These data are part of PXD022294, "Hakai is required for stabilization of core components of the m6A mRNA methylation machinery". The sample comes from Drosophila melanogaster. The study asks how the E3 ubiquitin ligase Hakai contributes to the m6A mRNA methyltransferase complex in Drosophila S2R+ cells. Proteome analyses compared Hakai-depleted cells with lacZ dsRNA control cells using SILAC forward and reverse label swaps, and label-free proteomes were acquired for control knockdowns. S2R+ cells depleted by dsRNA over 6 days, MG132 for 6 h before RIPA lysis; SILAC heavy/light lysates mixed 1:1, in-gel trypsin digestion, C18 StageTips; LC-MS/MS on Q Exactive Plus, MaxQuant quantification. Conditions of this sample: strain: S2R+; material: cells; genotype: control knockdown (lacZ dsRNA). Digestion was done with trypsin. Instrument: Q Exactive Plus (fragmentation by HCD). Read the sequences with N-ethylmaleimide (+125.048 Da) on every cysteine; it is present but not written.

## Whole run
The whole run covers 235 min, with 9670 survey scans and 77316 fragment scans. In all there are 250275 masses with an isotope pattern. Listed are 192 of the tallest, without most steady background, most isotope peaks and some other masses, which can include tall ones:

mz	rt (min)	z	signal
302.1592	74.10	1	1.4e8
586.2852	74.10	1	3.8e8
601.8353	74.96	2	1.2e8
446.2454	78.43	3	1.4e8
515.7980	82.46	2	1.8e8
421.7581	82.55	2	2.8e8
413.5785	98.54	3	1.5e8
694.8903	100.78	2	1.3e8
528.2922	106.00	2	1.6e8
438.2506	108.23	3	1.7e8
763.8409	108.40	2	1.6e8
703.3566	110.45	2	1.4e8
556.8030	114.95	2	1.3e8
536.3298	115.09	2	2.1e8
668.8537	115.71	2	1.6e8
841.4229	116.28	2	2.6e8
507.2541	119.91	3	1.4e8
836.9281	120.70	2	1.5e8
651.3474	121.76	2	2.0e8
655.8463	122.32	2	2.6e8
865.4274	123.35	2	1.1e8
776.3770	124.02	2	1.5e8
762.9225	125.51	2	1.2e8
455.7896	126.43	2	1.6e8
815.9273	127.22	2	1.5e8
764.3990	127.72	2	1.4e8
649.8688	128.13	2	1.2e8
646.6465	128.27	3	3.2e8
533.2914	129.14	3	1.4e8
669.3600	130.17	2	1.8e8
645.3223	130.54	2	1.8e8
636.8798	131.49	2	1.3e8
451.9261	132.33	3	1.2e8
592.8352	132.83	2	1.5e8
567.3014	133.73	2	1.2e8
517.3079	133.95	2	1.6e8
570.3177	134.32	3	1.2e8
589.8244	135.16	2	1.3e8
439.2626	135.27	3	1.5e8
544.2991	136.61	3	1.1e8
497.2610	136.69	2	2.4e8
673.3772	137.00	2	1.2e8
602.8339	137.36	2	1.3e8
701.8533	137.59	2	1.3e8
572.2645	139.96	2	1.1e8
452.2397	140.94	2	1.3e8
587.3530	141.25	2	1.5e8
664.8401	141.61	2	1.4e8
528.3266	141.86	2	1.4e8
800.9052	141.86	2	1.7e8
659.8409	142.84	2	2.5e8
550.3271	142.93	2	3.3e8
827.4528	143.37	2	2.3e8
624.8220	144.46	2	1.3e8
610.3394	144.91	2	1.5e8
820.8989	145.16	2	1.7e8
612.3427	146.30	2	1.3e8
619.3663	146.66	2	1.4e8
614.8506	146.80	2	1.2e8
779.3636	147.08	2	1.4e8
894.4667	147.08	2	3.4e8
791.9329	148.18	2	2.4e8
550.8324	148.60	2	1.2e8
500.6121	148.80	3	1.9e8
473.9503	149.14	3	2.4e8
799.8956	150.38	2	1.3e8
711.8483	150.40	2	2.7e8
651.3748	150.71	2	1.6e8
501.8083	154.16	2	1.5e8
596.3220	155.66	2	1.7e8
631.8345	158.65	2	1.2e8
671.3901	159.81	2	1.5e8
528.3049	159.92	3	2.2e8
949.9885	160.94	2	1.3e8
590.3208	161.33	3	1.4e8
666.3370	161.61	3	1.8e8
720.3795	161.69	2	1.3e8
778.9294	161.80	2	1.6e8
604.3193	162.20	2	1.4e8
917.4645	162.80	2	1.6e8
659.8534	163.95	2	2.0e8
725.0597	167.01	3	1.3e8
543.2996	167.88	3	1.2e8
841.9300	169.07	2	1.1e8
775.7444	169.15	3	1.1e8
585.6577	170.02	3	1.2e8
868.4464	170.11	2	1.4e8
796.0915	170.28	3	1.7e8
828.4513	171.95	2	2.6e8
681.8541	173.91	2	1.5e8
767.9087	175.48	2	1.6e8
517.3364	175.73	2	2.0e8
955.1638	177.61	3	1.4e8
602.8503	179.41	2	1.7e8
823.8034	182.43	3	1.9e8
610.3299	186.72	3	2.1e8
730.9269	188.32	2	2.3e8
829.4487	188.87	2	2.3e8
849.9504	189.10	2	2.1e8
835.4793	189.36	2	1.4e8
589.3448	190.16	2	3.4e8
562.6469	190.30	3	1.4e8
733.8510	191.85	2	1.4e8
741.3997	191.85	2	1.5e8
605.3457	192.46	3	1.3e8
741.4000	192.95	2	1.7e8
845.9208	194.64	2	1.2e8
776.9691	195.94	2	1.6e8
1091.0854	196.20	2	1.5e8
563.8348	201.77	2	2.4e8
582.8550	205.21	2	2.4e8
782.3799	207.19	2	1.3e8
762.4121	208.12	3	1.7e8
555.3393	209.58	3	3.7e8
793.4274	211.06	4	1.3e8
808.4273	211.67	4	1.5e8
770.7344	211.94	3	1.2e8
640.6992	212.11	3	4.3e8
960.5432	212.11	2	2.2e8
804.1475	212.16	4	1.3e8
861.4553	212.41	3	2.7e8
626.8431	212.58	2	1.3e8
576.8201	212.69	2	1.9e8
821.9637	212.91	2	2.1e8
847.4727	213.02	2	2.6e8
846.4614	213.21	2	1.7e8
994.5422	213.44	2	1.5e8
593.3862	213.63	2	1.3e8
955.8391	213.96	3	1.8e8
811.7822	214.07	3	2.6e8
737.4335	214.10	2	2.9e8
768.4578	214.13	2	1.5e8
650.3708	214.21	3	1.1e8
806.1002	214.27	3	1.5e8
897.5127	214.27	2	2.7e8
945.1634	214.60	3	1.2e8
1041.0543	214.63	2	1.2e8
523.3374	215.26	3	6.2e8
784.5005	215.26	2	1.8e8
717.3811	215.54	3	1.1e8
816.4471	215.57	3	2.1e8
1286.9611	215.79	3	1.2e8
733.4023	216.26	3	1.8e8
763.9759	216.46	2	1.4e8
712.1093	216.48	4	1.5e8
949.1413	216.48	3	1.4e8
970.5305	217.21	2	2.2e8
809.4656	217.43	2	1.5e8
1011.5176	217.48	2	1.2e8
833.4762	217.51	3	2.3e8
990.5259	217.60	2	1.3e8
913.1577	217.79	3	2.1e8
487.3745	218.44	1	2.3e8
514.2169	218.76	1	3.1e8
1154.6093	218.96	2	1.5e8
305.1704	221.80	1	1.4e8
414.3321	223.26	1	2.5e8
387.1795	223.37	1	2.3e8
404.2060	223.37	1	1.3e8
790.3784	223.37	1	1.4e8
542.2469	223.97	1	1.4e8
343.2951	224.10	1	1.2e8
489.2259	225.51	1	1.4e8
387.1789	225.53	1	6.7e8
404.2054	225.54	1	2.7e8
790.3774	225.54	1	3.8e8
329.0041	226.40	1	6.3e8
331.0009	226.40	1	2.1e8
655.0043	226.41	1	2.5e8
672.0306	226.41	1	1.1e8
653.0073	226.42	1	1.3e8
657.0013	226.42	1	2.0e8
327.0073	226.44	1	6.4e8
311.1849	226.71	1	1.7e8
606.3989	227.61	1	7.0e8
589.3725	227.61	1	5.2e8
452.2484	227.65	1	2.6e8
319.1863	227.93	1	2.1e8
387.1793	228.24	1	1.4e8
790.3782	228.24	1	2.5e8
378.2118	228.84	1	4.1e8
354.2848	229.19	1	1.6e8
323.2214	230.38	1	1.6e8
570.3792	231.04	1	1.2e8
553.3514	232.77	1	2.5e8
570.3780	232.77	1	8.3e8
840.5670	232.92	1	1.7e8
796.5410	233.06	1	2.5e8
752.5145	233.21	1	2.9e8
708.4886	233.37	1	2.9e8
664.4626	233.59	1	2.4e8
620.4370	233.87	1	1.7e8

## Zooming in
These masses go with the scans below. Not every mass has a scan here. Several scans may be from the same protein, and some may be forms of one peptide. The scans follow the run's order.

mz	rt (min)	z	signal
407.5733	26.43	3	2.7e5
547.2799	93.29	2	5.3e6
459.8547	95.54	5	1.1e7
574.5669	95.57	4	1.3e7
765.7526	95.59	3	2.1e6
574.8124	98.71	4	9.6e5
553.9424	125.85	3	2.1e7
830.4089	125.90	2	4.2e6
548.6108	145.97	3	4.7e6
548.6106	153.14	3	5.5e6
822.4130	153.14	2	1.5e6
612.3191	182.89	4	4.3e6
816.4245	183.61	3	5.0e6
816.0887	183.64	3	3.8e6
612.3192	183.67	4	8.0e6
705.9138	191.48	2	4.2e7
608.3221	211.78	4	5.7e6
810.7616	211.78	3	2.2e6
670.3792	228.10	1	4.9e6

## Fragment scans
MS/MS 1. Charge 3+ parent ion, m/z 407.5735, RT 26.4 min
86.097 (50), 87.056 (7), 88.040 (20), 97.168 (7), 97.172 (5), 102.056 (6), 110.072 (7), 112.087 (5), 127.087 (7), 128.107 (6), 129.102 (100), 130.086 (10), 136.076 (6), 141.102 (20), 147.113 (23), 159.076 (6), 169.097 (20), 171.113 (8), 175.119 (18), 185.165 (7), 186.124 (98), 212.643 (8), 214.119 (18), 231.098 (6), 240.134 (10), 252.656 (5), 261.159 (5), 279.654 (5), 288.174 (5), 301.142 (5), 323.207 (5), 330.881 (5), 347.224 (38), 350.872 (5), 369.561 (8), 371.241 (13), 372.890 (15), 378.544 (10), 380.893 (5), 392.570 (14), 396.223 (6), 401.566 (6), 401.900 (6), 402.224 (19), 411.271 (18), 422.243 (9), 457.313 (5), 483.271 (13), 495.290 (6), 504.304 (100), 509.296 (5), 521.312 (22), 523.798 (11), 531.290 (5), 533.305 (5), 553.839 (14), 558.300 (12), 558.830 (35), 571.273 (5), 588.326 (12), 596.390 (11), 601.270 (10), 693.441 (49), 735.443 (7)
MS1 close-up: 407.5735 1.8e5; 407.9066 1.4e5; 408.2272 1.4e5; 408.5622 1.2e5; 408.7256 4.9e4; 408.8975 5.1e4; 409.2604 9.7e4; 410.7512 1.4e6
Best candidate: NVGEKPPKPVR (confidence 0.99)
From: Protein mini spindles (msps, Q9VEZ3)
Fragment ions:
504.30,y_9++
186.12,y_3++
693.44,y_6
347.22,y_6++
214.12,b_2
411.27,y_7++
175.12,y_1
553.84,y_10++
371.24,y_3
523.80,b_10++
596.39,y_5
369.56,y_10+++
87.06,a_1
401.90,parent-NH3+++
102.06,imm(E)
323.21,internal-KPP
112.09,imm(R-NH3)

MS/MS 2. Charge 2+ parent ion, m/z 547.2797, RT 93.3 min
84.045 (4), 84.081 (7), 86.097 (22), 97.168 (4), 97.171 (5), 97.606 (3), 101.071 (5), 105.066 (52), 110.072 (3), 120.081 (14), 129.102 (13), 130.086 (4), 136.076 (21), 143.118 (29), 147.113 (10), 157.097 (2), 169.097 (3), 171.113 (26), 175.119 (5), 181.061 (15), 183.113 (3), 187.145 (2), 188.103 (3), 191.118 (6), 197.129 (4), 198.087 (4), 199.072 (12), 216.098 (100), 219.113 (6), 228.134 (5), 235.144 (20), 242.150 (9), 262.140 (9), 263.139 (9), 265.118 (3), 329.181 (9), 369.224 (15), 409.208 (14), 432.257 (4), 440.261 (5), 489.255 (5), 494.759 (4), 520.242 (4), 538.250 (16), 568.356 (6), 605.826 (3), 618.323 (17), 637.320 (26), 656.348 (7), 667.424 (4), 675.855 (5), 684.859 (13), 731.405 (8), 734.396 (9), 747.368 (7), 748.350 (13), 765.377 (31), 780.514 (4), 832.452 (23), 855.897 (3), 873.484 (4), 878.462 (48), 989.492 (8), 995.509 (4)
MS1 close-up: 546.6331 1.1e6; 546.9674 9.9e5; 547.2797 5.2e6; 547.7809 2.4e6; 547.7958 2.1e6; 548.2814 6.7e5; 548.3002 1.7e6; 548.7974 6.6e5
Best candidate: SQIQVEFDK (confidence 0.99)
From: Protein mini spindles (msps, Q9VEZ3)
Fragment ions:
216.10,b_2
878.46,y_7
765.38,y_6
637.32,y_5
86.10,imm(L/I)
538.25,y_4
120.08,imm(F)
409.21,y_3
129.10,y_1-H2O
748.35,y_6-NH3
199.07,b_2-NH3
147.11,y_1
262.14,y_2
242.15,internal-QI
329.18,b_3
989.49,y_8-NH3
84.08,imm(K-NH3)
747.37,y_6-H2O
101.07,imm(Q)
228.13,internal-QV
84.05,imm(E-H2O)
494.76,y_8-H2O++
520.24,y_4-H2O
198.09,b_2-H2O
130.09,y_1-NH3
188.10,a_2
Looks chimeric with: AVVGTDGEEIVKAPPR, 3+, precursor 546.63. Ions: b_2 171.11, y_1 175.12, y_3 369.22, y_4 440.26, y_5 568.36, y_6 667.42, y_7 780.51

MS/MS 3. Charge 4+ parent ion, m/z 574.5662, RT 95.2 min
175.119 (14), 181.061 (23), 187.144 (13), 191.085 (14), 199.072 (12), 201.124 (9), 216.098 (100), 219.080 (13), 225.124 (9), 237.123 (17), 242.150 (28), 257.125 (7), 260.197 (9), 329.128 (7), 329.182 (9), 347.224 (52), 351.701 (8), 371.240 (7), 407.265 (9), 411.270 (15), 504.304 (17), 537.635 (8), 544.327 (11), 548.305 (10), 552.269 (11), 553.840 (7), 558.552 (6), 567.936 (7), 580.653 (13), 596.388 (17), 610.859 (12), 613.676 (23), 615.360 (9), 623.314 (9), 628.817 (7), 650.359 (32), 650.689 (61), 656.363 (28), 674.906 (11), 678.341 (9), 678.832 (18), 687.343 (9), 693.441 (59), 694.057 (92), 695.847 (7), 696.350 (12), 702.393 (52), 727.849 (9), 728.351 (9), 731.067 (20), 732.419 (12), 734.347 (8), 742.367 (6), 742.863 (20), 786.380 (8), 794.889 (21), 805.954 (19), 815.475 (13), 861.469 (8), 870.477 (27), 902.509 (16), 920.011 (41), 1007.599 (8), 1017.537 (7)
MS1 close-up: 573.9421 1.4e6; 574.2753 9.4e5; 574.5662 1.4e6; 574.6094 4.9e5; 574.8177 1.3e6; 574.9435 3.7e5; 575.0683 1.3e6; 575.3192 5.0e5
Relative to scan 1, the neutral mass is about 1074.54 Da heavier. Shared peaks include scan 1's y_1, y_3, y_5, y_6, y_6++, y_7++, y_9++ and y_10++.
Best candidate: SQIQVEFDKNVGEKPPKPVR (confidence 0.99)
From: Protein mini spindles (msps, Q9VEZ3)
Fragment ions:
216.10,b_2
694.06,y_18+++
693.44,y_6
347.22,y_6++
920.01,y_16++
242.15,internal-QI
656.36,y_17+++
870.48,y_15++
613.68,y_16+++
805.95,y_14++
596.39,y_5
504.30,y_9++
411.27,y_7++
175.12,y_1
580.65,y_15+++
610.86,y_11++
199.07,b_2-NH3
732.42,y_13++
674.91,y_12++
329.18,b_3
1007.60,y_9
537.64,y_14+++
861.47,y_15-H2O++
371.24,y_3
553.84,y_10++
Looks chimeric with: MSQQNNDSISAHFIK, 3+, precursor 573.94. Ions: b_2 219.08, y_2 260.20, y_3 407.27, y_4 544.33, y_5 615.36, y_6 702.39, y_7 815.48, y_8 902.51, y_9 1017.54

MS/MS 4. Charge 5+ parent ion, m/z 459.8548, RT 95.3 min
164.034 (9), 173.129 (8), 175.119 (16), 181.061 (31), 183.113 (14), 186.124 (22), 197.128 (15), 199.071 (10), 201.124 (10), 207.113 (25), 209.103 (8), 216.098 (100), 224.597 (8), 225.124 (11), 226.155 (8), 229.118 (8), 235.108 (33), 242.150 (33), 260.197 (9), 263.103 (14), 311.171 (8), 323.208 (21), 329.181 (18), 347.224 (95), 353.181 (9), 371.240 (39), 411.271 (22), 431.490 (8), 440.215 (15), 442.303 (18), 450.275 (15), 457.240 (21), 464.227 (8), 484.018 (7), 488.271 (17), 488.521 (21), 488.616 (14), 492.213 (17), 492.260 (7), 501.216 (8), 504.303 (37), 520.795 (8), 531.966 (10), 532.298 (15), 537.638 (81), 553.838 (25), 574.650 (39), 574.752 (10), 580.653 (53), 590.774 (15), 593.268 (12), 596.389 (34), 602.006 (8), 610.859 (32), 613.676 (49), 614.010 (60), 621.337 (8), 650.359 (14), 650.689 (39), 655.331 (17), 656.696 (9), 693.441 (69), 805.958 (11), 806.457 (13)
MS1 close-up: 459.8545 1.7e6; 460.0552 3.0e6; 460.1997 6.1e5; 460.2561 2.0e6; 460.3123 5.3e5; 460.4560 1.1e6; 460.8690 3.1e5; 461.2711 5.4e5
The same neutral mass as scan 3, in a different charge state and at about the same time. Recurring here: that scan's y_7++, y_9++, y_10++, y_11++, y_14++, y_14+++, y_15+++ and y_16+++.
Best candidate: SQIQVEFDKNVGEKPPKPVR (confidence 0.99)
From: Protein mini spindles (msps, Q9VEZ3)
Fragment ions:
216.10,b_2
347.22,y_6++
537.64,y_14+++
693.44,y_6
614.01,y_16+++ M+1
580.65,y_15+++
613.68,y_16+++
371.24,y_3
504.30,y_9++
596.39,y_5
235.11,internal-FD-CO
242.15,internal-QI
610.86,y_11++
553.84,y_10++
411.27,y_7++
186.12,y_3++
323.21,internal-KPP
457.24,b_4
329.18,b_3
175.12,y_1
450.28,y_12+++
197.13,internal-PV
440.22,b_4-NH3
263.10,internal-FD
488.62,y_13+++
806.46,y_14++ M+1
805.96,y_14++
199.07,b_2-NH3
201.12,internal-VE-CO
226.16,internal-KP
229.12,internal-VE
311.17,b_3-H2O

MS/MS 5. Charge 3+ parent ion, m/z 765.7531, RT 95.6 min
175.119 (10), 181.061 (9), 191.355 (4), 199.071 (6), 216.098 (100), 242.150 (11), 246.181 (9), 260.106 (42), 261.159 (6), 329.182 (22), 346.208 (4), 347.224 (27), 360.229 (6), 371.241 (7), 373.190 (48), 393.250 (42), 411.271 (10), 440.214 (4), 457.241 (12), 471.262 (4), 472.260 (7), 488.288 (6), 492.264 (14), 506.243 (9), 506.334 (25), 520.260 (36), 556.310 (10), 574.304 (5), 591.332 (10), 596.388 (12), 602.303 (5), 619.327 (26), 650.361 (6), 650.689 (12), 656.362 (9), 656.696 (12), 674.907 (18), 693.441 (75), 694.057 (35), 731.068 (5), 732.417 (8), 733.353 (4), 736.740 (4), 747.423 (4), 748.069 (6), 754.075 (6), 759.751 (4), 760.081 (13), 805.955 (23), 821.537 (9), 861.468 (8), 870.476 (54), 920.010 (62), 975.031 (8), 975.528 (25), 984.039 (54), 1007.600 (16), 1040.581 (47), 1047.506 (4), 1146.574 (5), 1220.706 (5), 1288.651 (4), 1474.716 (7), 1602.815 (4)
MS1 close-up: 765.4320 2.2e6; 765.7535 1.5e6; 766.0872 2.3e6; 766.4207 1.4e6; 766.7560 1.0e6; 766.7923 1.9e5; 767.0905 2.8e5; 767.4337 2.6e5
The same neutral mass as scan 4, in a different charge state and at about the same time. The peaks in common include scan 4's b_4, y_1, y_3, y_5, y_6, y_6++, y_7++ and y_14++.
Best candidate: SQIQVEFDKNVGEKPPKPVR (confidence 0.99)
From: Protein mini spindles (msps, Q9VEZ3)
Fragment ions:
216.10,b_2
693.44,y_6
920.01,y_16++
870.48,y_15++
984.04,y_17++
1040.58,y_18++
694.06,y_18+++
347.22,y_6++
975.53,y_17-NH3++
805.96,y_14++
329.18,b_3
674.91,y_12++
1007.60,y_9
760.08,parent-NH3+++
656.70,y_17+++ M+1
457.24,b_4
596.39,y_5
242.15,internal-QI
175.12,y_1
411.27,y_7++
556.31,b_5
656.36,y_17+++
821.54,y_7
861.47,y_15-H2O++
732.42,y_13++
975.03,y_17-H2O++
371.24,y_3
1474.72,b_13
199.07,b_2-NH3
1220.71,y_11
1602.82,b_14
1288.65,b_11
440.21,b_4-NH3
759.75,parent-H2O+++
736.74,y_19+++

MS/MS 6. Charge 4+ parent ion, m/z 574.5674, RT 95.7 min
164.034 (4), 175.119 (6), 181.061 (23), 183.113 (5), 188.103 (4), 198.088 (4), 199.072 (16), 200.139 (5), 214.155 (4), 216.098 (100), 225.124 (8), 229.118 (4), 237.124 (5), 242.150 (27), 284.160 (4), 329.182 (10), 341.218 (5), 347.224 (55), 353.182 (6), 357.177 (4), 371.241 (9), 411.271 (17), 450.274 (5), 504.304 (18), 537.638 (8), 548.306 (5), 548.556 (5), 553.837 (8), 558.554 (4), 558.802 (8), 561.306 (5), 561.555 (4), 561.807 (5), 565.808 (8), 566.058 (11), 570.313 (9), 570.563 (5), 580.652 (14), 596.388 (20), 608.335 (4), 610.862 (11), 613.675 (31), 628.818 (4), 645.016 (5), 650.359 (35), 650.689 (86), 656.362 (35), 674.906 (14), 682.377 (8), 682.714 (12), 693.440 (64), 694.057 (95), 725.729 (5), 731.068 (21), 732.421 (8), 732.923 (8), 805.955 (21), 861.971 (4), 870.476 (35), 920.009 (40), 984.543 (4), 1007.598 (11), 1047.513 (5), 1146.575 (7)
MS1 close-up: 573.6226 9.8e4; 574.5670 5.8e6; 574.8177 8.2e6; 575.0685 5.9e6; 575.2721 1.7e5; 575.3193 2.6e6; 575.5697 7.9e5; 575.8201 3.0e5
The same neutral mass as scan 4, at another charge and at about the same time. The peaks in common include that scan's y_9++, y_10++, y_11++, y_12+++, y_14++, y_14+++, y_15+++ and y_16+++.
Best candidate: SQIQVEFDKNVGEKPPKPVR (confidence 0.99)
From: Protein mini spindles (msps, Q9VEZ3)
Fragment ions:
216.10,b_2
694.06,y_18+++
693.44,y_6
347.22,y_6++
920.01,y_16++
870.48,y_15++
656.36,y_17+++
613.68,y_16+++
242.15,internal-QI
805.96,y_14++
596.39,y_5
504.30,y_9++
411.27,y_7++
199.07,b_2-NH3
580.65,y_15+++
674.91,y_12++
1007.60,y_9
610.86,y_11++
329.18,b_3
570.31,parent-NH3++++
371.24,y_3
732.92,y_13++ M+1
732.42,y_13++
537.64,y_14+++
553.84,y_10++
175.12,y_1
450.27,y_12+++
341.22,internal-IQV
570.56,parent-NH3++++ M+1
214.16,internal-QI-CO
229.12,internal-VE
188.10,a_2
198.09,b_2-H2O
357.18,internal-QVE

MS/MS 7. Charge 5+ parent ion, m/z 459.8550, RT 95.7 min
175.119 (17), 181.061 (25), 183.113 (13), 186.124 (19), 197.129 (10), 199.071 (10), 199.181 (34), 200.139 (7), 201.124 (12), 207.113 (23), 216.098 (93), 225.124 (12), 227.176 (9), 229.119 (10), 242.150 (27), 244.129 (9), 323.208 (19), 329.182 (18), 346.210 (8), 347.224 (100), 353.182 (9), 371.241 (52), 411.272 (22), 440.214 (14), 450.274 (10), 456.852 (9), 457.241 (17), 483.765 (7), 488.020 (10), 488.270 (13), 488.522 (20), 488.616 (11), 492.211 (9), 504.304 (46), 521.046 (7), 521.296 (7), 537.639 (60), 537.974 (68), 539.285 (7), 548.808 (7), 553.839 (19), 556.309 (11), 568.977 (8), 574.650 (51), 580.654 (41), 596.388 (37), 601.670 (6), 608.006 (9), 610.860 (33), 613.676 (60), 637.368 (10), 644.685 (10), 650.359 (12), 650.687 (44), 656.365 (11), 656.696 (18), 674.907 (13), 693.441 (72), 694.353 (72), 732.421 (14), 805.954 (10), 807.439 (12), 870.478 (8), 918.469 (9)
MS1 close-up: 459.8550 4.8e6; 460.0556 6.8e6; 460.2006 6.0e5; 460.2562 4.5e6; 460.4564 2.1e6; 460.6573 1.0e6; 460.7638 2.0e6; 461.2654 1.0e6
The same precursor as scan 4 and at about the same time. Recurring here: that scan's y_10++, y_11++, y_12+++, y_13+++, y_14++, y_14+++, y_15+++ and y_16+++.
Best candidate: SQIQVEFDKNVGEKPPKPVR (confidence 0.99)
From: Protein mini spindles (msps, Q9VEZ3)
Fragment ions:
347.22,y_6++
216.10,b_2
693.44,y_6
537.97,y_14+++ M+1
613.68,y_16+++
537.64,y_14+++
371.24,y_3
504.30,y_9++
580.65,y_15+++
596.39,y_5
610.86,y_11++
242.15,internal-QI
411.27,y_7++
323.21,internal-KPP
553.84,y_10++
186.12,y_3++
656.70,y_17+++ M+1
329.18,b_3
175.12,y_1
457.24,b_4
732.42,y_13++
440.21,b_4-NH3
674.91,y_12++
201.12,internal-VE-CO
656.37,y_17+++
488.62,y_13+++
556.31,b_5
450.27,y_12+++
805.95,y_14++
197.13,internal-PV
229.12,internal-VE
199.07,b_2-NH3
244.13,internal-DK
870.48,y_15++
539.29,b_5-NH3

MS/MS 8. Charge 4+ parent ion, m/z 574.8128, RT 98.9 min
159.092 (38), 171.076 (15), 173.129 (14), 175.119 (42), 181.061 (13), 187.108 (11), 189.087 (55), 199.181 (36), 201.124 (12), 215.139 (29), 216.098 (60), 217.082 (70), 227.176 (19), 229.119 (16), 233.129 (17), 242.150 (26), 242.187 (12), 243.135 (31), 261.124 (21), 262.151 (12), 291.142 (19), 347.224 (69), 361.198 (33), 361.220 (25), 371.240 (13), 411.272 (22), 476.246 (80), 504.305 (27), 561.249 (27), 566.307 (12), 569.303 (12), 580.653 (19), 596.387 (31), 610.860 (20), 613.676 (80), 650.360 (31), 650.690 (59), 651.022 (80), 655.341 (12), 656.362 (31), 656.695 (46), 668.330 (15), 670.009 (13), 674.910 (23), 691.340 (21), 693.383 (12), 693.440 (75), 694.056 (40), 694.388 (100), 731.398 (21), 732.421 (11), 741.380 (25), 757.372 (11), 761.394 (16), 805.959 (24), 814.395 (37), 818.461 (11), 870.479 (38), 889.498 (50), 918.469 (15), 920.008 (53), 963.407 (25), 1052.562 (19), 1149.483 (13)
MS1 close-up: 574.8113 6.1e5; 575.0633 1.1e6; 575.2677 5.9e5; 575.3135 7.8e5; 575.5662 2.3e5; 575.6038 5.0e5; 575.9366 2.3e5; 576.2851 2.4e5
Compared with scan 6, the neutral mass is about 0.98 Da heavier. Recurring here: that scan's y_13++, y_14++, y_15++, y_15+++, y_16++, y_16+++, y_17+++ and y_18+++. Moved by the same mass: that scan's b_2 to 217.08.
Best candidate: SQ(+0.98)IQVEFDKNVGEKPPKPVR (confidence 0.60); alternatively SQIQ(+0.98)VEFDKNVGEKPPKPVR (confidence 0.35)
Same sequence; the site is what is uncertain.
From: Protein mini spindles (msps, Q9VEZ3)
Fragment ions under the best match:
613.68,y_16+++
693.44,y_6
217.08,b_2
347.22,y_6++
189.09,a_2
920.01,y_16++
656.70,y_17+++ M+1
175.12,y_1
694.06,y_18+++
870.48,y_15++
596.39,y_5
656.36,y_17+++
504.31,y_9++
805.96,y_14++
674.91,y_12++
411.27,y_7++
610.86,y_11++
580.65,y_15+++
1052.56,b_19-H2O++
668.33,b_6-H2O
371.24,y_3
732.42,y_13++

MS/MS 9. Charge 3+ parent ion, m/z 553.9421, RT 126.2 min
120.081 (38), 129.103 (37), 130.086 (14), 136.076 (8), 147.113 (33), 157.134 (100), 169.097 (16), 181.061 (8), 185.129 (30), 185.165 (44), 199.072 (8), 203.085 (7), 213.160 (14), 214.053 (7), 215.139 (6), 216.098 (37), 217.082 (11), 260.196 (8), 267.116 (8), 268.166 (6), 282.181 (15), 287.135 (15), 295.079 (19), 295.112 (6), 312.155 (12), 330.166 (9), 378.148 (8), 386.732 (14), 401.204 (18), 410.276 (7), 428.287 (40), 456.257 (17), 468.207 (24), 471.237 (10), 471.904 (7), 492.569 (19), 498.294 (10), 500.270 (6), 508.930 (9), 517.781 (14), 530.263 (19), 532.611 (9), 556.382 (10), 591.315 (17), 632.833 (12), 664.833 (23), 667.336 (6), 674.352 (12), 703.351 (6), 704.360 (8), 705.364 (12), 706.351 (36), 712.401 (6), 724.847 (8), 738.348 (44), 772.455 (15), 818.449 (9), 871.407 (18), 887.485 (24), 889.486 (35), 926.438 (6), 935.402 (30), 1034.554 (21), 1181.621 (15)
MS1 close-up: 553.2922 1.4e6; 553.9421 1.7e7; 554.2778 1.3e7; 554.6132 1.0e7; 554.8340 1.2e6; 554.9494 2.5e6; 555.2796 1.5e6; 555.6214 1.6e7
Best candidate: ALM(+15.99)M(+15.99)FFDSEKPALK (confidence 0.99)
From: Protein mini spindles (msps, Q9VEZ3)
Fragment ions:
157.13,a_2
738.35,y_12++
428.29,y_4
120.08,imm(F)
129.10,y_1-H2O
706.35,y_12-CH4SO++
147.11,y_1
185.13,b_2
887.49,y_8
664.83,y_11++
1034.55,y_9
492.57,y_12+++
530.26,y_13+++
295.08,internal-M(+15.99)M(+15.99)
591.32,y_10++
169.10,internal-PA
1181.62,y_10
282.18,internal-PAL
772.46,y_7
517.78,y_9++
130.09,y_1-NH3
386.73,y_7++
632.83,y_11-CH4SO++
217.08,internal-SE
556.38,y_5
532.61,parent-CH4SO+++
199.07,internal-SE-H2O
267.12,internal-M(+15.99)F-CO
260.20,y_2
410.28,y_4-H2O
295.11,internal-M(+15.99)F
268.17,b_3-CH4SO

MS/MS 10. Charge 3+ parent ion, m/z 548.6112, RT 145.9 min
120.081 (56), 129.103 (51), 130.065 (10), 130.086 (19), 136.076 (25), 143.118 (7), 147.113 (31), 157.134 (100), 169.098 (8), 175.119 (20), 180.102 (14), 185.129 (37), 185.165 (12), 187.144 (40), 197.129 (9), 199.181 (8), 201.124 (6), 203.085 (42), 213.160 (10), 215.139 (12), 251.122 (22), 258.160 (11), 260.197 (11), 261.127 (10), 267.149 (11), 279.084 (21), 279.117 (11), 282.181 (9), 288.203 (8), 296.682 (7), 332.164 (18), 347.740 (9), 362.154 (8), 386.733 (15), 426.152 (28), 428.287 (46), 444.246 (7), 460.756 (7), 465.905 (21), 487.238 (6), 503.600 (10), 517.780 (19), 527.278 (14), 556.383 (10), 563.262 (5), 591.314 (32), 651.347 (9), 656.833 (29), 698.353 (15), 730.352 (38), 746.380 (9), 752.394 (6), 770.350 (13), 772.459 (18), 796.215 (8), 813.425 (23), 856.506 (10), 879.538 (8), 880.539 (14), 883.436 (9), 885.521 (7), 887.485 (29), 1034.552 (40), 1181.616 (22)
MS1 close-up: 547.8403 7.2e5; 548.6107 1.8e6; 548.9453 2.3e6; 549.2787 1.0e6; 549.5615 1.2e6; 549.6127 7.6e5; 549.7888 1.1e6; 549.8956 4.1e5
Compared with scan 9, this peptide measures about 15.99 Da lighter. The peaks in common include scan 9's y_5, y_7, y_7++, y_8, y_9, y_9++, y_10 and y_10++. Shifted by that mass, divided by the ion's charge: scan 9's y_11++ to 656.83, y_12++ to 730.35, y_12+++ to 487.24.
Best candidate: ALM(+15.99)MFFDSEKPALK (confidence 0.99)
From: Protein mini spindles (msps, Q9VEZ3)
Fragment ions:
157.13,a_2
120.08,imm(F)
129.10,y_1-H2O
428.29,y_4
1034.55,y_9
730.35,y_12++
185.13,b_2
591.31,y_10++
147.11,y_1
656.83,y_11++
887.49,y_8
426.15,internal-M(+15.99)MF
251.12,internal-MF-CO
1181.62,y_10
279.08,internal-M(+15.99)M
517.78,y_9++
130.09,y_1-NH3
332.16,b_3
772.46,y_7
698.35,y_12-CH4SO++
386.73,y_7++
527.28,parent-CH4SO+++
279.12,internal-MF
260.20,y_2
556.38,y_5
261.13,internal-LM(+15.99)
282.18,internal-PAL
169.10,internal-PA
444.25,y_8++
487.24,y_12+++

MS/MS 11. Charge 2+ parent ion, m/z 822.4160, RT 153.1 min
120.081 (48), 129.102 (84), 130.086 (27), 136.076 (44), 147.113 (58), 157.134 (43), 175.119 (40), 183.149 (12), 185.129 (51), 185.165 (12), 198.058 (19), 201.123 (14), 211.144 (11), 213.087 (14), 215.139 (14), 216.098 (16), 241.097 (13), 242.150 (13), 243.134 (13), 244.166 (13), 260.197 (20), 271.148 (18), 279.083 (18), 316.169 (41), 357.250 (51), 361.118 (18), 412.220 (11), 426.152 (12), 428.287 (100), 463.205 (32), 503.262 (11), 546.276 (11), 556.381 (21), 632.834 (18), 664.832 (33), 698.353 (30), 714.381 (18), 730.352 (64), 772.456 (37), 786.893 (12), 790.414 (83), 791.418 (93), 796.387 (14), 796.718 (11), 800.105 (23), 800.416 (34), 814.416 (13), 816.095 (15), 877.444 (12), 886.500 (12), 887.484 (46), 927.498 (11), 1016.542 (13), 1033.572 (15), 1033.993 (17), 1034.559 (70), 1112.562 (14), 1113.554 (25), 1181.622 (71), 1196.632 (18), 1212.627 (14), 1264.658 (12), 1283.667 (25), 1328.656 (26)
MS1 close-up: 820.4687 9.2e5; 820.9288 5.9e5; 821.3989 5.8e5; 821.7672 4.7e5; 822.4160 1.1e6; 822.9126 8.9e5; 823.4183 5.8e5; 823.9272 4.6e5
Same neutral mass as scan 10, in a different charge state, but 7 min later. A modification may sit on another residue here, which would move the fragments between the two sites. Recurring here: that scan's y_2, y_4, y_5, y_7, y_8, y_9, y_10 and y_12++.
Best candidate: ALMM(+15.99)FFDSEKPALK (confidence 0.99)
From: Protein mini spindles (msps, Q9VEZ3)
Fragment ions:
428.29,y_4
129.10,y_1-H2O
790.41,parent-CH4SO++
1181.62,y_10
1034.56,y_9
730.35,y_12++
147.11,y_1
185.13,b_2
120.08,imm(F)
887.48,y_8
157.13,a_2
316.17,b_3
772.46,y_7
664.83,y_11++
463.21,b_4
698.35,y_12-CH4SO++
130.09,y_1-NH3
1328.66,y_11
556.38,y_5
260.20,y_2
632.83,y_11-CH4SO++
279.08,internal-MM(+15.99)
1016.54,y_9-H2O
786.89,y_13++
1264.66,y_11-CH4SO
426.15,internal-MM(+15.99)F
546.28,b_5-CH4SO

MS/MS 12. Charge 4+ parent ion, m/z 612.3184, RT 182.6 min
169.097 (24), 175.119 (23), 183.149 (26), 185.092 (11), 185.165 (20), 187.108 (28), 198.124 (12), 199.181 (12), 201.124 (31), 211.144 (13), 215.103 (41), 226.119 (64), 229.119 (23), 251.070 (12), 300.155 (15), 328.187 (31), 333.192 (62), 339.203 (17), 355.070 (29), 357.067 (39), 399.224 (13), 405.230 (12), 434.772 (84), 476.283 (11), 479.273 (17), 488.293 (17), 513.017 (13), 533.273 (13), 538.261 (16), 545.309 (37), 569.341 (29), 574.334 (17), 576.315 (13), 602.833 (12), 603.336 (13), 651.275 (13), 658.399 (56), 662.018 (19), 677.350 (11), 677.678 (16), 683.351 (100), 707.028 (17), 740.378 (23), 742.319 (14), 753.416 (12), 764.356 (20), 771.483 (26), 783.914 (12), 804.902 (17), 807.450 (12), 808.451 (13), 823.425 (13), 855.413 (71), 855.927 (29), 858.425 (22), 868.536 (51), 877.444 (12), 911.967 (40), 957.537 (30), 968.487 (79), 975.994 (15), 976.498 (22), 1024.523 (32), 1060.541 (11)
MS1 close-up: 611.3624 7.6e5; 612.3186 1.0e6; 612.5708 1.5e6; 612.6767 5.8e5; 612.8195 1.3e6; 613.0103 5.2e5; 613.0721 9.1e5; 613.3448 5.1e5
Best candidate: VDIAPQITEALLKEM(+15.99)SDKDWK (confidence 0.99)
From: Protein mini spindles (msps, Q9VEZ3)
Fragment ions:
683.35,y_17+++
333.19,y_2
215.10,b_2
911.97,y_15++
1024.52,y_17++
328.19,b_3
187.11,a_2
740.38,y_12++
976.50,y_16++ M+1
339.20,internal-PQI
707.03,y_18+++
804.90,y_13++
975.99,y_16++
300.16,internal-DIA
399.22,b_4
576.32,y_4

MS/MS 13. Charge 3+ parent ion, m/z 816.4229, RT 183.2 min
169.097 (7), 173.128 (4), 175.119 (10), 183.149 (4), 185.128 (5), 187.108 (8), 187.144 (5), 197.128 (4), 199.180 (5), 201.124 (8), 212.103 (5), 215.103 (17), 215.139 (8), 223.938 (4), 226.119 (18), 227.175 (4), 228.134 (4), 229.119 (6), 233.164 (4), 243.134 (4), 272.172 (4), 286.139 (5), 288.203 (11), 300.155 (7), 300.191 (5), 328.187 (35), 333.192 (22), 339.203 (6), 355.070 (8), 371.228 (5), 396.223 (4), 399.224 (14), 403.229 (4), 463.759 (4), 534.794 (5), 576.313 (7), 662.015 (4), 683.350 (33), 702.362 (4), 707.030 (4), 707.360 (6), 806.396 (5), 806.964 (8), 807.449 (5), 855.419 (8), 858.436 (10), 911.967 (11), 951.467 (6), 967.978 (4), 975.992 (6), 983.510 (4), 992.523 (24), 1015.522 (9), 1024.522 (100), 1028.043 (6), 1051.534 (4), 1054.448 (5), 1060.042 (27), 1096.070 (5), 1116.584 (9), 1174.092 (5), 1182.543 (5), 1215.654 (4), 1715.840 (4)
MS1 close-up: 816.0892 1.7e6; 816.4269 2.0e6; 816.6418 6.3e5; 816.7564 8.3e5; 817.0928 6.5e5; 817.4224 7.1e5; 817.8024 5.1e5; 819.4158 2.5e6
Best candidate: VDIAPQITEALLKEM(+15.99)SDKDWK with an M+1 precursor (confidence 0.99)
From: Protein mini spindles (msps, Q9VEZ3)
Fragment ions:
1024.52,y_17++
328.19,b_3
1060.04,y_18++
992.52,y_17-CH4SO++
333.19,y_2
226.12,internal-PQ
215.10,b_2
399.22,b_4
911.97,y_15++
1116.58,y_19++
1015.52,y_17-H2O++
187.11,a_2
855.42,y_14++
201.12,internal-DI-CO
215.14,internal-IT
300.16,internal-DIA
169.10,internal-AP
576.31,y_4
1028.04,y_18-CH4SO++
229.12,internal-DI
339.20,internal-PQI
975.99,y_16++
707.36,y_18+++ M+1
199.18,internal-LL-CO
187.14,internal-IT-CO
1174.09,y_20++
1054.45,y_8
371.23,a_4
185.13,internal-IA
300.19,a_3
1182.54,y_9
197.13,internal-IT-H2O
227.18,internal-LL
1051.53,y_18-NH3++
707.03,y_18+++

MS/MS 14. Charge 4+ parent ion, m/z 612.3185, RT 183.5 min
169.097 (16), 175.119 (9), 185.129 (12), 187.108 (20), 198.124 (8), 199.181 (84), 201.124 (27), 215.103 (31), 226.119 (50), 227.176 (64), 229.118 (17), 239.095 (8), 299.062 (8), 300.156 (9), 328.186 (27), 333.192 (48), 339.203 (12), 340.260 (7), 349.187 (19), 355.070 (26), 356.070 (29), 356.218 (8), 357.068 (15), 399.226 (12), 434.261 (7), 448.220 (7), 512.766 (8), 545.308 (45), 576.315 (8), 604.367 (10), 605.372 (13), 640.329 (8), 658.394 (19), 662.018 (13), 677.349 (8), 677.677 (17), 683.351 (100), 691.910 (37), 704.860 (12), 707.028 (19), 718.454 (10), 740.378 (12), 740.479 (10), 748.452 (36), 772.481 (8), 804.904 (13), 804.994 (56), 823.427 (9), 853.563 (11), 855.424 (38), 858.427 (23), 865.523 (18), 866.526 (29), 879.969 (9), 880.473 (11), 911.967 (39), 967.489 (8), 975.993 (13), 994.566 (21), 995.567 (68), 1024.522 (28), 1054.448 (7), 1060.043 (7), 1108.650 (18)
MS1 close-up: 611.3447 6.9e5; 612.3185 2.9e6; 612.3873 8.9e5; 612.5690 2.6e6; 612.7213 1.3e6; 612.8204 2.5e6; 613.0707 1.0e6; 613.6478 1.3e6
Same precursor as scan 12. The peaks in common include scan 12's y_4, y_12++, y_13++, y_15++, y_16++, y_17++, y_17+++ and y_18+++.
Best candidate: VDIAPQITEALLKEM(+15.99)SDKDWK (confidence 0.99)
From: Protein mini spindles (msps, Q9VEZ3)
Fragment ions:
683.35,y_17+++
333.19,y_2
911.97,y_15++
855.42,y_14++
215.10,b_2
1024.52,y_17++
328.19,b_3
187.11,a_2
707.03,y_18+++
975.99,y_16++
804.90,y_13++
339.20,internal-PQI
704.86,y_11++
740.38,y_12++
399.23,b_4
880.47,y_15-CH4SO++ M+1
879.97,y_15-CH4SO++
300.16,internal-DIA
823.43,y_14-CH4SO++
640.33,internal-PQITEA
576.32,y_4
967.49,y_16-NH3++
448.22,y_3
1054.45,y_8
1060.04,y_18++

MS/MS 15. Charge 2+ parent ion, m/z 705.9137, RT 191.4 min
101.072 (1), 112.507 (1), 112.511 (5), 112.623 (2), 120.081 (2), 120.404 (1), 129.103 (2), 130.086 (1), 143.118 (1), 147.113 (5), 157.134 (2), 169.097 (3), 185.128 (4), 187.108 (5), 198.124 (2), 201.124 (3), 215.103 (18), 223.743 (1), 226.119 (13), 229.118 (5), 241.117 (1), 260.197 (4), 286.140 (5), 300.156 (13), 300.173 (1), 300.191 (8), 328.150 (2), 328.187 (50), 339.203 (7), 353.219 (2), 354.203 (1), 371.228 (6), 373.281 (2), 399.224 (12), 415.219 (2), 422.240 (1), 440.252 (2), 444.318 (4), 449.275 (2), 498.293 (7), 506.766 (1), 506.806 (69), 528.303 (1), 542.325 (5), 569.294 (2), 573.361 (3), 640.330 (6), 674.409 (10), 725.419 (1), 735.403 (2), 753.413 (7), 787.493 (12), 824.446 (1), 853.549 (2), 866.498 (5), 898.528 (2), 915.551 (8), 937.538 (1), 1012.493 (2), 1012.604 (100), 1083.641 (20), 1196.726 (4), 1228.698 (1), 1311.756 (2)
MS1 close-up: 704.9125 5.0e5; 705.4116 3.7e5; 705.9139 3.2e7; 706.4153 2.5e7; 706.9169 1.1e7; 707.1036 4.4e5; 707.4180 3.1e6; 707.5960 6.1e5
Compared with scan 12, this peptide measures about 1035.43 Da lighter. Recurring here: that scan's b_2, b_3 and b_4. Shifted by that mass, divided by the ion's charge: scan 12's y_17++ to 506.81 (y_9++ here).
Best candidate: VDIAPQITEALLK (confidence 0.99)
From: Protein mini spindles (msps, Q9VEZ3)
Fragment ions:
1012.60,y_9
506.81,y_9++
328.19,b_3
1083.64,y_10
215.10,b_2
226.12,internal-PQ
300.16,internal-DIA
787.49,y_7
399.22,b_4
674.41,y_6
300.19,a_3
915.55,y_8
498.29,y_9-NH3++
339.20,internal-PQI
371.23,a_4
640.33,internal-PQITEA
542.33,y_10++
147.11,y_1
187.11,a_2
229.12,internal-DI
444.32,y_4
185.13,internal-IA
260.20,y_2
1196.73,y_11
169.10,internal-AP
201.12,internal-DI-CO
573.36,y_5
1311.76,y_12
157.13,internal-IA-CO
440.25,internal-PQIT
449.28,y_8-H2O++
129.10,y_1-H2O
198.12,internal-PQ-CO
569.29,internal-PQITE
898.53,y_8-NH3
373.28,y_3
415.22,internal-ITEA
101.07,imm(Q)
130.09,y_1-NH3

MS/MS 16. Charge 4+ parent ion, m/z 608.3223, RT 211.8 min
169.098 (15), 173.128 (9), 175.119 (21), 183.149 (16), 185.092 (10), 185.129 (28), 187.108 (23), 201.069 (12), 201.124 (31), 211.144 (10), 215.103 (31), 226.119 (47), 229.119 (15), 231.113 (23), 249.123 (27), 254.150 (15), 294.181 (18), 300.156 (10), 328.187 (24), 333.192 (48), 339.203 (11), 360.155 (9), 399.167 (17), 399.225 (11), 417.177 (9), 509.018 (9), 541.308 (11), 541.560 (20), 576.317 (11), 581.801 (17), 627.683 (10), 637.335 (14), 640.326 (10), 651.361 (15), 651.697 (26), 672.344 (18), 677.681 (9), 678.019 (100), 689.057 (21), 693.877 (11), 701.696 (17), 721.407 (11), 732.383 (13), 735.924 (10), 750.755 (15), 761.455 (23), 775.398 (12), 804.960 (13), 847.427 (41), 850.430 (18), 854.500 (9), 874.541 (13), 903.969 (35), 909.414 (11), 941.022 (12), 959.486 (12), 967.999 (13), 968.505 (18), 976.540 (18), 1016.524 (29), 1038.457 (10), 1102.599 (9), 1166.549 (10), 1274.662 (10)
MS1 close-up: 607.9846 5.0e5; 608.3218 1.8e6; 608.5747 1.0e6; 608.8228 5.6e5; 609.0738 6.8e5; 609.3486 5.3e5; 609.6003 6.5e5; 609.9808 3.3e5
Compared with scan 12, the neutral mass is about 15.98 Da lighter. Recurring here: that scan's b_2, b_3, b_4, y_2 and y_4. Moved by the same mass, divided by the ion's charge: scan 12's y_12++ to 732.38, y_15++ to 903.97, y_16++ to 968.00, y_17++ to 1016.52, y_17+++ to 678.02.
Best candidate: VDIAPQITEALLKEMSDKDWK (confidence 0.99)
From: Protein mini spindles (msps, Q9VEZ3)
Fragment ions:
678.02,y_17+++
333.19,y_2
847.43,y_14++
903.97,y_15++
215.10,b_2
1016.52,y_17++
328.19,b_3
187.11,a_2
968.51,y_16++ M+1
701.70,y_18+++
732.38,y_12++
968.00,y_16++
959.49,y_16-NH3++
576.32,y_4
339.20,internal-PQI
399.23,b_4
909.41,y_7
1038.46,y_8
1166.55,y_9
640.33,y_10++
300.16,internal-DIA

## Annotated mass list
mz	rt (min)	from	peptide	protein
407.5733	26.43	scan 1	NVGEKPPKPVR	msps
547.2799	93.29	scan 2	SQIQVEFDK	msps
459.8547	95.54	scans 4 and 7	SQIQVEFDKNVGEKPPKPVR	msps
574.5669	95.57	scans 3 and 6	SQIQVEFDKNVGEKPPKPVR	msps
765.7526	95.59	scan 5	SQIQVEFDKNVGEKPPKPVR	msps
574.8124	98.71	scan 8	SQ(+0.98)IQVEFDKNVGEKPPKPVR (site uncertain)	msps
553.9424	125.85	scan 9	ALM(+15.99)M(+15.99)FFDSEKPALK	msps
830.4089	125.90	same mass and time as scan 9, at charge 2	ALM(+15.99)M(+15.99)FFDSEKPALK	msps
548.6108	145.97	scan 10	ALM(+15.99)MFFDSEKPALK	msps
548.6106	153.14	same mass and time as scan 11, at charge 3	ALMM(+15.99)FFDSEKPALK	msps
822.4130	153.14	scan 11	ALMM(+15.99)FFDSEKPALK	msps
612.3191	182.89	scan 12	VDIAPQITEALLKEM(+15.99)SDKDWK	msps
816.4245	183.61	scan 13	VDIAPQITEALLKEM(+15.99)SDKDWK with an M+1 precursor	msps
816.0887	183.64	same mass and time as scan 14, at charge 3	VDIAPQITEALLKEM(+15.99)SDKDWK	msps
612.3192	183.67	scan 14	VDIAPQITEALLKEM(+15.99)SDKDWK	msps
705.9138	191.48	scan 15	VDIAPQITEALLK	msps
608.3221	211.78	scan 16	VDIAPQITEALLKEMSDKDWK	msps
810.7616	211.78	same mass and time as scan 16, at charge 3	VDIAPQITEALLKEMSDKDWK	msps
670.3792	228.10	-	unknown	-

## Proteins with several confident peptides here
- Scans 1, 2, 3, 4, 5, 6, 7, 8, 9, 10, 11, 12, 13, 14, 15 and 16: 6 peptides of Protein mini spindles (msps, Q9VEZ3). These scans cover residues 783-816 and 855-875 of its 2042 residues.